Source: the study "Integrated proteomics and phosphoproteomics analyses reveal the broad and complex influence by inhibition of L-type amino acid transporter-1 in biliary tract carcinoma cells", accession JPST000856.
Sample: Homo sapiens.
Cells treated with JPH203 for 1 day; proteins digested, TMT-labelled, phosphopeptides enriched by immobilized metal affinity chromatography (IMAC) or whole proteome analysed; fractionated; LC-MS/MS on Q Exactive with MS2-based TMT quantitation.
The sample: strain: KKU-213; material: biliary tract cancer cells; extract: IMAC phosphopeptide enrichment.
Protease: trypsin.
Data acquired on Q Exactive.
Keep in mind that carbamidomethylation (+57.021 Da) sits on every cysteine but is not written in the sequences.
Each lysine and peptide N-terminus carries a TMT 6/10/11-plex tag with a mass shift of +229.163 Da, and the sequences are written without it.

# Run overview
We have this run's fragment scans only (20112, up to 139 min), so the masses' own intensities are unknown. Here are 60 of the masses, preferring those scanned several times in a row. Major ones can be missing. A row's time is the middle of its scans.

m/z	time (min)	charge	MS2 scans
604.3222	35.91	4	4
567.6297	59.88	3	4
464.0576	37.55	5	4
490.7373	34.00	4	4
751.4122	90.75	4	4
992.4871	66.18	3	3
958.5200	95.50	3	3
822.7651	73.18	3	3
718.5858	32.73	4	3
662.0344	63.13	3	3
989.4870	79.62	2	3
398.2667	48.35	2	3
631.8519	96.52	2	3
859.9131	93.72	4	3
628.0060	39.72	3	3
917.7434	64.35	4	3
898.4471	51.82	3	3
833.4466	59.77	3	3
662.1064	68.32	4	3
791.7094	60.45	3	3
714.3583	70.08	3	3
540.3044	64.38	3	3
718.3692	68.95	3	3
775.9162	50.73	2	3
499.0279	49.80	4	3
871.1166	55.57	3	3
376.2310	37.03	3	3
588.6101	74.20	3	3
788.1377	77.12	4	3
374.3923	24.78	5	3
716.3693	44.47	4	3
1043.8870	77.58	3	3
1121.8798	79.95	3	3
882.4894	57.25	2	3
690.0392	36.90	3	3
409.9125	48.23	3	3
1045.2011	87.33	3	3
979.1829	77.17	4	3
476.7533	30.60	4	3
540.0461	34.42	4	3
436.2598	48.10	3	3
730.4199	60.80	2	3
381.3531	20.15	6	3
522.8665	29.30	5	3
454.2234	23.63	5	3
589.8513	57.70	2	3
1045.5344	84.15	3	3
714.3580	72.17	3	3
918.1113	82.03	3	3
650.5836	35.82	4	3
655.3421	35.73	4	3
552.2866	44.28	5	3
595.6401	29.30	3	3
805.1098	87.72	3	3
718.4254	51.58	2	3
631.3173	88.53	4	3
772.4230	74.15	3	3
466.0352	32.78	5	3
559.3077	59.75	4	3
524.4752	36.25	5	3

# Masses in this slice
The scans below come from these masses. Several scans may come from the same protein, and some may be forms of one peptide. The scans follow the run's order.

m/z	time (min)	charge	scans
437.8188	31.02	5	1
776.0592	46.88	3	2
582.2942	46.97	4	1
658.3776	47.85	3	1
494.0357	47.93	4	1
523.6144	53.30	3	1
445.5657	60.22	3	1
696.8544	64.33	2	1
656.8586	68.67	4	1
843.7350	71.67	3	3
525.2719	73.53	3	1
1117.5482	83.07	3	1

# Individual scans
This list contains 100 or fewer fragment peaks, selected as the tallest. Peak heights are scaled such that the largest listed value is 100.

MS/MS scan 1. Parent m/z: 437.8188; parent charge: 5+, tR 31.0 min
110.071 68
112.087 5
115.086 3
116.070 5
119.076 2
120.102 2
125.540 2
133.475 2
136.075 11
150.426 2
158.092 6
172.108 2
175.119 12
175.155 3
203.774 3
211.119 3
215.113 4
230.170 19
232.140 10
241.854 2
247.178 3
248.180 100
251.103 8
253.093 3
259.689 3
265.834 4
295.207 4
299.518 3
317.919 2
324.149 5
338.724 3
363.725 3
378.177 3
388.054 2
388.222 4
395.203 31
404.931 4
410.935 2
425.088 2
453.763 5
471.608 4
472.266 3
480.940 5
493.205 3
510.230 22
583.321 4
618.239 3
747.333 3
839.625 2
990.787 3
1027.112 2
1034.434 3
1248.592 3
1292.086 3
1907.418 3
Peptide: none found

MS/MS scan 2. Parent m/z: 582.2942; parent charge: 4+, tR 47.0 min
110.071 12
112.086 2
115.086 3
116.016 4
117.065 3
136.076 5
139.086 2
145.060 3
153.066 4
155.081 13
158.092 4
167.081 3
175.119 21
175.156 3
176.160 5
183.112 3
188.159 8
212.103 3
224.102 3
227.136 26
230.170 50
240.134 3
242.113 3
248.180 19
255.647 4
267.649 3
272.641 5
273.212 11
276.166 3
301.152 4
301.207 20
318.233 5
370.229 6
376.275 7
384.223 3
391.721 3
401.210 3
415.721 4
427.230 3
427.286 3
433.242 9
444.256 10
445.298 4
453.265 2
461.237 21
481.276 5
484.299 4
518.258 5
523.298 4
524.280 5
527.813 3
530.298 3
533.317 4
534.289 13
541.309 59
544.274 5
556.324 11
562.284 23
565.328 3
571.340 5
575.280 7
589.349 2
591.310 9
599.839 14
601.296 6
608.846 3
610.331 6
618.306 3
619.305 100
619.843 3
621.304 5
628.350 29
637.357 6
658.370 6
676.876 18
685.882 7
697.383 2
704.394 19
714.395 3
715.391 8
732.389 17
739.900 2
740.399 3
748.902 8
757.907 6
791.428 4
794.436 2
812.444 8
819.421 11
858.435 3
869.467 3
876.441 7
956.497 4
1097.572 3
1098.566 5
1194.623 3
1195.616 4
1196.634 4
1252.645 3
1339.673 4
Peptide: ACTGLSGPGSGSKS(+79.97)PPATR (0.98)
What each peak is:
112.09: immonium R-NH3
117.07: internal-SG-CO
145.06: internal-SG
155.08: internal-GP
158.09: y1-NH3+
175.12: y1+
212.10: internal-GPG
224.10: internal-SGP-H2O
230.17: whole tag
242.11: internal-SGP
273.21: a1+
276.17: y2+
301.21: b1+
427.23: y4-NH3+
427.29: internal-SK-H2O
433.24: a2+
444.26: y4+
445.30: internal-SK
461.24: b2+
484.30: y7-H3PO4++
523.30: y5-H2O+
524.28: y5-NH3+
527.81: y8-H3PO4++
534.29: a3+
541.31: y5+
544.27: b3-H2O+
556.32: y9-H3PO4++
562.28: b3+
589.35: internal-SGSK
591.31: a4+
599.84: y10-H3PO4++
601.30: b4-H2O+
610.33: y6-H3PO4+
619.31: b4+
628.35: y11-H3PO4++
676.88: y12-H3PO4++
704.39: a5+
732.39: b5+
748.90: y14-H3PO4++
791.43: a6+
819.42: b6+
858.44: b7-H2O+
876.44: b7+

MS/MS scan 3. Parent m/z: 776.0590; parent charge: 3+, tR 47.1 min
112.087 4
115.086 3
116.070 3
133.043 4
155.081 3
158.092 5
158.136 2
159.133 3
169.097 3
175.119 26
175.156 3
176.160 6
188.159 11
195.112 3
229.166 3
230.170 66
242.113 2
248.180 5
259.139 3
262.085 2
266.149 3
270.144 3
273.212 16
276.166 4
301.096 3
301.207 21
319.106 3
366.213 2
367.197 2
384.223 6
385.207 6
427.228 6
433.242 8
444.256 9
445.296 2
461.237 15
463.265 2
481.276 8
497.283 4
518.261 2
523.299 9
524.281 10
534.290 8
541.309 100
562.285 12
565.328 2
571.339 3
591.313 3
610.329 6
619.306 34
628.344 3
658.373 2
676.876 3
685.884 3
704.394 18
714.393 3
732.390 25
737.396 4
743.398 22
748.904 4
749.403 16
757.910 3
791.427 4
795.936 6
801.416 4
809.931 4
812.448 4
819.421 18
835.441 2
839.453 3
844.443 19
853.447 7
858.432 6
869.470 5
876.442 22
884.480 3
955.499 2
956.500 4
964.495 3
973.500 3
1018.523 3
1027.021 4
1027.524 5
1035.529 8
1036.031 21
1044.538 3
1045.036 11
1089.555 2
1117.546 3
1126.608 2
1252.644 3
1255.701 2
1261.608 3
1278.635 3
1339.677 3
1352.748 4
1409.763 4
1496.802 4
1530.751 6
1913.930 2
Same neutral mass as scan 2, at another charge and at about the same time. Recurring here: scan 2's b4+, b5+, b6+, b7+, y1+, y2+, y4+ and y5+.
Peptide: ACTGLSGPGSGSKS(+79.97)PPATR (0.98)
What each peak is:
112.09: immonium R-NH3
133.04: immonium C(cam)
155.08: internal-GP
158.09: y1-NH3+
169.10: internal-PA
175.12: y1+
195.11: internal-PP
230.17: whole tag
242.11: internal-SGP
259.14: y2-NH3+
262.09: internal-CT
266.15: internal-PPA
270.14: internal-PAT
273.21: a1+
276.17: y2+
301.10: internal-CTG-H2O
301.21: b1+
319.11: internal-CTG
367.20: internal-PPAT
427.23: y4-NH3+
433.24: a2+
444.26: y4+
445.30: internal-SK
461.24: b2+
523.30: y5-H2O+
524.28: y5-NH3+
534.29: a3+
541.31: y5+
562.29: b3+
591.31: a4+
610.33: y6-H3PO4+
619.31: b4+
628.34: y11-H3PO4++
676.88: y12-H3PO4++
704.39: a5+
732.39: b5+
743.40: precursor-H3PO4+++
748.90: y14-H3PO4++
791.43: a6+
801.42: b6-H2O+
809.93: b13++
819.42: b6+
844.44: b14-H3PO4++
858.43: b7-H2O+
876.44: b7+
884.48: y17-H3PO4++
964.50: y18-H3PO4++
973.50: b8+
1089.56: a10+
1117.55: b10+
1255.70: y11-H3PO4+
1261.61: b12+
1278.64: y10-H2O+
1352.75: y12-H3PO4+
1409.76: y13-H3PO4+
1496.80: y14-H3PO4+

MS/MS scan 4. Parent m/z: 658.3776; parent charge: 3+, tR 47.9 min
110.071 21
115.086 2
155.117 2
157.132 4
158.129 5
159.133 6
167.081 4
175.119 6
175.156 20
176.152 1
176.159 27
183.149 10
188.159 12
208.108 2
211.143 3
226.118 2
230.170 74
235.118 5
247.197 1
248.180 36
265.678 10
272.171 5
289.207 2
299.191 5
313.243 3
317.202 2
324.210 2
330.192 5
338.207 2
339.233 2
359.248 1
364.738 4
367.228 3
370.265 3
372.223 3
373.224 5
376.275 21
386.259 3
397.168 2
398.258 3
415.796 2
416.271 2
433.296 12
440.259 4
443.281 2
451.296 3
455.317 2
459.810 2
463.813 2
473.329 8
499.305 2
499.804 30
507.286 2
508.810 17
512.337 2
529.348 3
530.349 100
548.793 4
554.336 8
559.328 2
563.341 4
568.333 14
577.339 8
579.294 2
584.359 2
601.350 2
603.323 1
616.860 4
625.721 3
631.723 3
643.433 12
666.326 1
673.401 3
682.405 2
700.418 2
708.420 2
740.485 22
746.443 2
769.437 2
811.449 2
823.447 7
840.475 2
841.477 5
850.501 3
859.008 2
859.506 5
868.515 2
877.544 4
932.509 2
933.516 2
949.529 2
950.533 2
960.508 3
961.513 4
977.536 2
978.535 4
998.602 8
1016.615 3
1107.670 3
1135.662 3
Peptide: S(+79.97)VKQDHPLPGK (0.99)
What each peak is:
110.07: immonium H
230.17: whole tag
265.68: y3++
359.25: y1-NH3+
376.28: y1+
397.17: b1+
398.26: b2-H3PO4+
416.27: y2-NH3+
433.30: y2+
499.80: b5-H3PO4++
512.34: y3-H2O+
530.35: y3+
548.79: b5++
568.33: b6-H3PO4++
601.35: internal-KQD
616.86: b7-H3PO4++
625.72: precursor-H3PO4+++
643.43: y4+
673.40: b8-H3PO4++
700.42: internal-VKQD
740.49: y5+
877.54: y6+
998.60: b5-H3PO4+
1135.66: b6-H3PO4+

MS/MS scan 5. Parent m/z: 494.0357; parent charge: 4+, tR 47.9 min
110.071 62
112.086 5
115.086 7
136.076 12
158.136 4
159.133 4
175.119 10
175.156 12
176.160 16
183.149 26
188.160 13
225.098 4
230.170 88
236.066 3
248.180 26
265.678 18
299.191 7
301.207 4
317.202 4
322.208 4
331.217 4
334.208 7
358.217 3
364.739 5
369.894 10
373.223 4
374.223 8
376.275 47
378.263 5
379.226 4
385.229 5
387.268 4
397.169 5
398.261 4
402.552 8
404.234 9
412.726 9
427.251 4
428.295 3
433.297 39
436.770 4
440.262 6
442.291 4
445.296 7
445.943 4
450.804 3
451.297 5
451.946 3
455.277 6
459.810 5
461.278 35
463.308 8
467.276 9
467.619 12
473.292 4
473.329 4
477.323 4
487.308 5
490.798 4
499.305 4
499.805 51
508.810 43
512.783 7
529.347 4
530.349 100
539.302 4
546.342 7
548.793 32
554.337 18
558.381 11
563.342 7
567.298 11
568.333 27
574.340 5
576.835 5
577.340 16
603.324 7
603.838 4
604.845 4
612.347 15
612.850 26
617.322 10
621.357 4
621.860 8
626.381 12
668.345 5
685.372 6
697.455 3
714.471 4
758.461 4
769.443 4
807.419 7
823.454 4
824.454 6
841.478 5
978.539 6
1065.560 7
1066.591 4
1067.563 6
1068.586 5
The same neutral mass as scan 4, at another charge and at about the same time. Shared peaks include that scan's b1+, b5++, y1+, y2+, y3+ and y3++.
Peptide: S(+79.97)VKQDHPLPGK (0.99)
What each peak is:
110.07: immonium H
230.17: whole tag
265.68: y3++
376.28: y1+
378.26: b3-H3PO4++
397.17: b1+
398.26: b2-H3PO4+
427.25: b3++
433.30: y2+
442.29: b4-H3PO4++
499.81: b5-H3PO4++
530.35: y3+
548.79: b5++
568.33: b6-H3PO4++
617.32: b6++

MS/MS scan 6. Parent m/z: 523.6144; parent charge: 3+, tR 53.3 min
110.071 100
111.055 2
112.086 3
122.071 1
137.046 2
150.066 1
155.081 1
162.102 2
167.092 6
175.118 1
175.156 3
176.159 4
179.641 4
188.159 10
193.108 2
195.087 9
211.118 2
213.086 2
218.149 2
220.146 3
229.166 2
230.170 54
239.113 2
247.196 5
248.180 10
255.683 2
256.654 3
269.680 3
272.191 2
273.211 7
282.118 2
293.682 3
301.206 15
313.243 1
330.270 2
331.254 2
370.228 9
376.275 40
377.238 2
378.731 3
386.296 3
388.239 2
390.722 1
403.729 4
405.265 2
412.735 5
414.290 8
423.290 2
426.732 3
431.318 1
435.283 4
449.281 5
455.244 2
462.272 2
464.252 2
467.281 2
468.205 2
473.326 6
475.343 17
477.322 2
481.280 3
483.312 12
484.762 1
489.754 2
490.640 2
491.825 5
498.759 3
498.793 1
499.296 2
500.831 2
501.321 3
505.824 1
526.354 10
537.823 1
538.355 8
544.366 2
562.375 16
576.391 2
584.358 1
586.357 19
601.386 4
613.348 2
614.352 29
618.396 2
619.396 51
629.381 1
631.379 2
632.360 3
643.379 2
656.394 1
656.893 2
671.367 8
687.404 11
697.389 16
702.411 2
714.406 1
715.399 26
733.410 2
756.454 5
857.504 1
Peptide: ALS(+79.97)MTHGSVK (0.70); else ALSMT(+79.97)HGSVK (0.25)
Positional isomers that this scan does not fully resolve.
What each peak is (top candidate):
110.07: immonium H
167.09: internal-HG-CO
195.09: internal-HG
211.12: internal-TH-CO
230.17: whole tag
239.11: internal-TH
273.21: a1+
282.12: internal-HGS
301.21: b1+
376.28: y1+
378.73: y5++
386.30: a2+
414.29: b2+
426.73: b6-H3PO4++
455.24: b7-H3PO4++
475.34: y2+
483.31: b3-H3PO4+
498.76: b8-H3PO4++
544.37: y3-H2O+
562.38: y3+
601.39: y4-H2O+
614.35: b4-H3PO4+
619.40: y4+
715.40: b5-H3PO4+
756.45: y5+
857.50: y6+

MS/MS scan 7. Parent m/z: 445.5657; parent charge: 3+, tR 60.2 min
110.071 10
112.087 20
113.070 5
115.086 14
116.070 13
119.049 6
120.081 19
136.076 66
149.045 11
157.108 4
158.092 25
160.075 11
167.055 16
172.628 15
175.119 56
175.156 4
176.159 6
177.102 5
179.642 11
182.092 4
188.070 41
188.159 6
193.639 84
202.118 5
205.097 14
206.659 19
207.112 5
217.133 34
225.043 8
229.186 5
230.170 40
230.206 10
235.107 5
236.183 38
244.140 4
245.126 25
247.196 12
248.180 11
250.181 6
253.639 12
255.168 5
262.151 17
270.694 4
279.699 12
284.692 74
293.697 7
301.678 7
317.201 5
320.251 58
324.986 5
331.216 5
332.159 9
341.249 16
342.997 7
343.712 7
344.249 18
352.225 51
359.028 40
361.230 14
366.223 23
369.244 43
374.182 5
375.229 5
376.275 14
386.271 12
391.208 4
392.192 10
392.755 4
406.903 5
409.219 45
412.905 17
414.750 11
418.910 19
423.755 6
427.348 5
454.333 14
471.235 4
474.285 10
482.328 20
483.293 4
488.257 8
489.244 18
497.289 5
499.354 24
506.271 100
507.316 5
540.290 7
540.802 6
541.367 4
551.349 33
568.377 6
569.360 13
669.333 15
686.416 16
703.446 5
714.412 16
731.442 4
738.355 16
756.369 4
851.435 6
Peptide: RLS(+79.97)YPFSR (0.99)
What each peak is:
112.09: immonium R-NH3
120.08: immonium F
136.08: immonium Y
157.11: y1-H2O+
158.09: y1-NH3+
175.12: y1+
193.64: b1++
207.11: internal-FS-CO
230.17: whole tag
235.11: internal-FS
244.14: y2-H2O+
245.13: y2-NH3+
250.18: b2++
253.64: y4++
262.15: y2+
284.69: b3-H3PO4++
332.16: internal-PFS
366.22: b4-H3PO4++
386.27: b1+
391.21: y3-H2O+
392.19: y3-NH3+
409.22: y3+
412.91: precursor-H3PO4+++
414.75: b5-H3PO4++
482.33: b2-NH3+
488.26: y4-H2O+
489.24: y4-NH3+
499.35: b2+
506.27: y4+
568.38: b3-H3PO4+
669.33: y5+
731.44: b4-H3PO4+
738.36: y6-H3PO4+
851.44: y7-H3PO4+

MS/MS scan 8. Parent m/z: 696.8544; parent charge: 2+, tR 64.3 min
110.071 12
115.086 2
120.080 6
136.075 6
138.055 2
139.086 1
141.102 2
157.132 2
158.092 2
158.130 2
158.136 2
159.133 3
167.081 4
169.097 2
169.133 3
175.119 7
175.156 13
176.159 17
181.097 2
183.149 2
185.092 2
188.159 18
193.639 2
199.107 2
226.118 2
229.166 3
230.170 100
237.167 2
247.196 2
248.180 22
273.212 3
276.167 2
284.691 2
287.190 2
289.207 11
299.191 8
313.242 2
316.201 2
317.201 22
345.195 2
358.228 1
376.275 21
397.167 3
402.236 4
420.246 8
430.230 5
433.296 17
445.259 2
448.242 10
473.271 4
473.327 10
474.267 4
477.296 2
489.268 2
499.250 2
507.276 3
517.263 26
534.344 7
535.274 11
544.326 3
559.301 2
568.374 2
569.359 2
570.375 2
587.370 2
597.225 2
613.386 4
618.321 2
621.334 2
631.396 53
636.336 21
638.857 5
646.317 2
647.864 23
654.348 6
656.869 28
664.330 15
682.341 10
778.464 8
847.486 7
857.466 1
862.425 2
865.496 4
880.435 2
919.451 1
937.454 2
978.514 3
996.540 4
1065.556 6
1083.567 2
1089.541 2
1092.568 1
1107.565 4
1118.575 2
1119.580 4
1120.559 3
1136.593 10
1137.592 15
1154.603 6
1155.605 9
Peptide: SMS(+79.97)FPTGK (0.50); else S(+79.97)MSFPTGK (0.50)
Positional isomers that this scan does not fully resolve.
What each peak is (top candidate):
120.08: immonium F
230.17: whole tag
289.21: a1+
316.20: y4++
317.20: b1+
376.28: y1+
420.25: a2+
430.23: b2-H2O+
433.30: y2+
448.24: b2+
517.26: b3-H3PO4+
534.34: y3+
597.23: b3-H2O+
613.39: y4-H2O+
631.40: y4+
647.86: precursor-H3PO4++
664.33: b4-H3PO4+
778.46: y5+
847.49: y6-H3PO4+
862.43: b6-H3PO4+
919.45: b7-H3PO4+

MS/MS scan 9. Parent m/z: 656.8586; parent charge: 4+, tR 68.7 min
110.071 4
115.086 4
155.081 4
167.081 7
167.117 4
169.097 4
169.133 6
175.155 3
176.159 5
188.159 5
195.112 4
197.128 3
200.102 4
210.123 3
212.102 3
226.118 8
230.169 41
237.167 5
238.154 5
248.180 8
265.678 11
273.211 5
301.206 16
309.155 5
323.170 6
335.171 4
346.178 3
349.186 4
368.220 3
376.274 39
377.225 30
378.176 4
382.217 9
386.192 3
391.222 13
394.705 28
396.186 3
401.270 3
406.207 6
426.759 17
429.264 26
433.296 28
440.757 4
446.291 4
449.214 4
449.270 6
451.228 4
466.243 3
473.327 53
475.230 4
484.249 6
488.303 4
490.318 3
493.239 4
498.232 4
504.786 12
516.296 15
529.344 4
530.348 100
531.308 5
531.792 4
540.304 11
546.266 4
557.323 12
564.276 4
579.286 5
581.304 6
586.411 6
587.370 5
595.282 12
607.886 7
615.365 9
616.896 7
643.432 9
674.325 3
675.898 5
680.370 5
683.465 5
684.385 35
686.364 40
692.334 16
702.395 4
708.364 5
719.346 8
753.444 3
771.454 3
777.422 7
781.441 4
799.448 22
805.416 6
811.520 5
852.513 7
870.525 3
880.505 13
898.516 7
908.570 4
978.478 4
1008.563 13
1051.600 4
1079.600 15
Peptide: AQSVS(+79.97)PVQAPPPGGSAQLLPGK (0.99)
What each peak is:
212.10: internal-PGG
230.17: whole tag
265.68: y3++
273.21: a1+
301.21: b1+
309.16: internal-PPGG
349.19: internal-PPPG
376.27: y1+
396.19: internal-PPGGS
401.27: a2+
406.21: internal-PPPGG
429.26: b2+
433.30: y2+
488.30: a3+
493.24: internal-PPPGGS
498.23: internal-PGGSAQ
516.30: b3+
530.35: y3+
587.37: a4+
615.37: b4+
643.43: y4+
675.90: y12++
684.39: b5-H3PO4+
781.44: b6-H3PO4+
880.51: b7-H3PO4+
978.48: b7+
1008.56: b8-H3PO4+
1079.60: b9-H3PO4+

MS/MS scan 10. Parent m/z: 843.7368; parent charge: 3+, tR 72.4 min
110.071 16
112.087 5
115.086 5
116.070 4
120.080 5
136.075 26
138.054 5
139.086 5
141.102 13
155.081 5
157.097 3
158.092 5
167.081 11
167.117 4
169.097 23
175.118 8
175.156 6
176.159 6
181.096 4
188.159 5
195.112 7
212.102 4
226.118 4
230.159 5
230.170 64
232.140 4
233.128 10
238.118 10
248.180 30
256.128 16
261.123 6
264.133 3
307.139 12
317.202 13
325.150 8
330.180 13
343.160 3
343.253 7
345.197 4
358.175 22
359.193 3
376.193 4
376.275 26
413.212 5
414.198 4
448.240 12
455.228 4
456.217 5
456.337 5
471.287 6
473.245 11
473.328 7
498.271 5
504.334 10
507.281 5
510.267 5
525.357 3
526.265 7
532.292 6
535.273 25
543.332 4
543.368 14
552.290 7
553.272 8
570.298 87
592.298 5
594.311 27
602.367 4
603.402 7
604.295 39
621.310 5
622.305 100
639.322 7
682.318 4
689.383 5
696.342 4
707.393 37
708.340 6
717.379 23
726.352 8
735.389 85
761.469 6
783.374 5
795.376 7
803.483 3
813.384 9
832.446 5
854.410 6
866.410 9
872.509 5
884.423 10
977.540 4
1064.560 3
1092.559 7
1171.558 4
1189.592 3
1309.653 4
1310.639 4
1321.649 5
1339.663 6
Peptide: SMSSIPPYPASSLASSS(+79.97)PPGSGR (0.90); else SMSSIPPYPASSLASS(+79.97)SPPGSGR (0.05)
Positional isomers that this scan does not fully resolve.
What each peak is (top candidate):
112.09: immonium R-NH3
136.08: immonium Y
141.10: internal-PA-CO
155.08: internal-PG
158.09: y1-NH3+
167.12: internal-PP-CO
169.10: internal-PA
175.12: y1+
195.11: internal-PP
230.17: whole tag
232.14: y2+
233.13: internal-PY-CO
238.12: internal-PAS-H2O
256.13: internal-PAS
261.12: internal-PY
317.20: b1+
343.16: internal-PASS
358.18: internal-PPY
359.19: internal-ASSL
376.19: y4+
448.24: b2+
455.23: internal-PPYP
456.22: y5-NH3+
473.25: y5+
507.28: a3+
526.27: internal-PPYPA
535.27: b3+
552.29: y6-H2O+
553.27: y6-NH3+
570.30: y6+
594.31: a4+
604.30: b4-H2O+
622.31: b4+
639.32: y7-H3PO4+
707.39: a5+
717.38: b5-H2O+
726.35: y8-H3PO4+
735.39: b5+
813.38: y9-H3PO4+
832.45: b6+
884.42: y10-H3PO4+
1064.56: a8+
1092.56: b8+
1171.56: y13-H3PO4+
1339.66: y15-H3PO4+

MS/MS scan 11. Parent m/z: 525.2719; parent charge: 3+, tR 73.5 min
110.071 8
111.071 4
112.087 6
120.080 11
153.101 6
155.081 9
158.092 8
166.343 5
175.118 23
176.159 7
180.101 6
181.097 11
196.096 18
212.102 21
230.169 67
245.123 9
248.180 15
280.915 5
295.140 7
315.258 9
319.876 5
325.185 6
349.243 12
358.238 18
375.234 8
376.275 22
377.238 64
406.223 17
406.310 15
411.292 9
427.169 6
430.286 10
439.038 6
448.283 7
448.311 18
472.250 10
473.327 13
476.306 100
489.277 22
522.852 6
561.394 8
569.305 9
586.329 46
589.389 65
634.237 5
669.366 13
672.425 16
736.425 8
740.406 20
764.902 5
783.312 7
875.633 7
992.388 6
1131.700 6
Peptide: FVLM(+15.99)AT(+79.97)PNLSR (0.99)
What each peak is:
112.09: immonium R-NH3
120.08: immonium F
158.09: y1-NH3+
175.12: y1+
212.10: internal-PN
230.17: whole tag
245.12: y2-NH3+
325.19: internal-PNL
349.24: a1+
375.23: y3+
377.24: b1+
448.31: a2+
472.25: y4-NH3+
476.31: b2+
489.28: y4+
561.39: a3+
569.31: y5-NH3+
586.33: y5+
589.39: b3+
669.37: y6-H3PO4+
672.43: b4-CH4SO+
736.43: b4+
740.41: y7-H3PO4+

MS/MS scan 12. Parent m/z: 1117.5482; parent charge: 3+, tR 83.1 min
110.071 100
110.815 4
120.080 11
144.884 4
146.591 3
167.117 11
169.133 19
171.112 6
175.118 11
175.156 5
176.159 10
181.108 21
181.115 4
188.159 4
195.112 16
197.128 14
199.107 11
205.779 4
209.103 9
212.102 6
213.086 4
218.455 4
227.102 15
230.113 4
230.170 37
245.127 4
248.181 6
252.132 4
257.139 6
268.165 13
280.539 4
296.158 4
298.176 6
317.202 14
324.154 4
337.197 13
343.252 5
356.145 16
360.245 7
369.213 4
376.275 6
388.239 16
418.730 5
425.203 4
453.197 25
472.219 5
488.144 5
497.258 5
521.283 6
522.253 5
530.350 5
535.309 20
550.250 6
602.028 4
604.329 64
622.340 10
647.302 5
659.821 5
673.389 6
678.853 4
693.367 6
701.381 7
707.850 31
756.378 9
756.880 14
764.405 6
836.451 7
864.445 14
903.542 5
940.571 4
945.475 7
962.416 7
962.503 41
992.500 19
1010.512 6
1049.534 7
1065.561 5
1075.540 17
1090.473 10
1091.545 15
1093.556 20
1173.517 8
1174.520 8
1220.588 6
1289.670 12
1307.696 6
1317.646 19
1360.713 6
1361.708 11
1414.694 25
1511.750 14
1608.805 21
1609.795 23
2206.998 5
Peptide: SAFS(+79.97)PYQTPVAHFPPPPEEPTATAAFGAR (0.90)
What each peak is:
110.07: immonium H
120.08: immonium F
167.12: internal-PP-CO
169.13: internal-PV-CO
171.11: internal-VA
175.12: y1+
181.11: internal-AH-CO
195.11: internal-PP
197.13: internal-PV
199.11: internal-TP
209.10: internal-AH
212.10: internal-QT-H2O
227.10: internal-PE
230.11: internal-QT
230.17: whole tag
245.13: internal-FP
268.17: internal-PVA
298.18: internal-TPV
317.20: b1+
324.15: internal-PPE
356.15: internal-PEE
360.25: a2+
369.21: internal-TPVA
388.24: b2+
453.20: internal-PPEE
521.28: y5+
535.31: b3+
550.25: internal-PPPEE
604.33: b4-H3PO4+
647.30: internal-PPPPEE
693.37: y7+
701.38: b5-H3PO4+
707.85: y14++
756.38: y15++
756.88: y15++ isotope
764.41: y8+
864.45: b6-H3PO4+
945.48: y10-NH3+
962.42: b6+
962.50: y10+
992.50: b7-H3PO4+
1090.47: b7+
1091.55: y11+
1093.56: b8-H3PO4+
1173.52: b8-H2O+
1174.52: b8-H2O+ isotope
1220.59: y12+
1289.67: b10-H3PO4+
1317.65: y13+
1360.71: b11-H3PO4+
1414.69: y14+
1511.75: y15+
1608.81: y16+
1609.80: y16+ isotope

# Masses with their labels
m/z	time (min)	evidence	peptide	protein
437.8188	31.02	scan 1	unknown	-
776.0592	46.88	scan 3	ACTGLSGPGSGSKS(+79.97)PPATR	CIC
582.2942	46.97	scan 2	ACTGLSGPGSGSKS(+79.97)PPATR	CIC
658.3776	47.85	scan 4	S(+79.97)VKQDHPLPGK	ANO1
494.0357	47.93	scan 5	S(+79.97)VKQDHPLPGK	ANO1
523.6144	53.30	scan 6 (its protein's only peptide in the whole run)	ALS(+79.97)MTHGSVK (site uncertain)	SLC20A2 (rests on one peptide)
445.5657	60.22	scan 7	RLS(+79.97)YPFSR	ANO1
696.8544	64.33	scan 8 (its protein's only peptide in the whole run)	SMS(+79.97)FPTGK (site uncertain)	EXOSC10 (rests on one peptide)
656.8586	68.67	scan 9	AQSVS(+79.97)PVQAPPPGGSAQLLPGK	CIC
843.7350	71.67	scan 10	SMSSIPPYPASSLASSS(+79.97)PPGSGR (site uncertain)	PPFIA1
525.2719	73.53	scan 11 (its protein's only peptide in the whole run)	FVLM(+15.99)AT(+79.97)PNLSR	AGAP1 (rests on one peptide)
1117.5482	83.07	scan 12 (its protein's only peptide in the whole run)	SAFS(+79.97)PYQTPVAHFPPPPEEPTATAAFGAR	SETD1B (rests on one peptide)

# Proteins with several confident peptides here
- Scans 2, 3 and 9: 2 peptides of Protein capicua homolog (CIC, Q96RK0). These scans cover residues 7-25 and 1809-1830 of its 2517 residues.
- Scans 4, 5 and 7: 2 peptides of Anoctamin-1 (ANO1, Q5XXA6). These scans cover residues 94-104 and 219-226 of its 986 residues.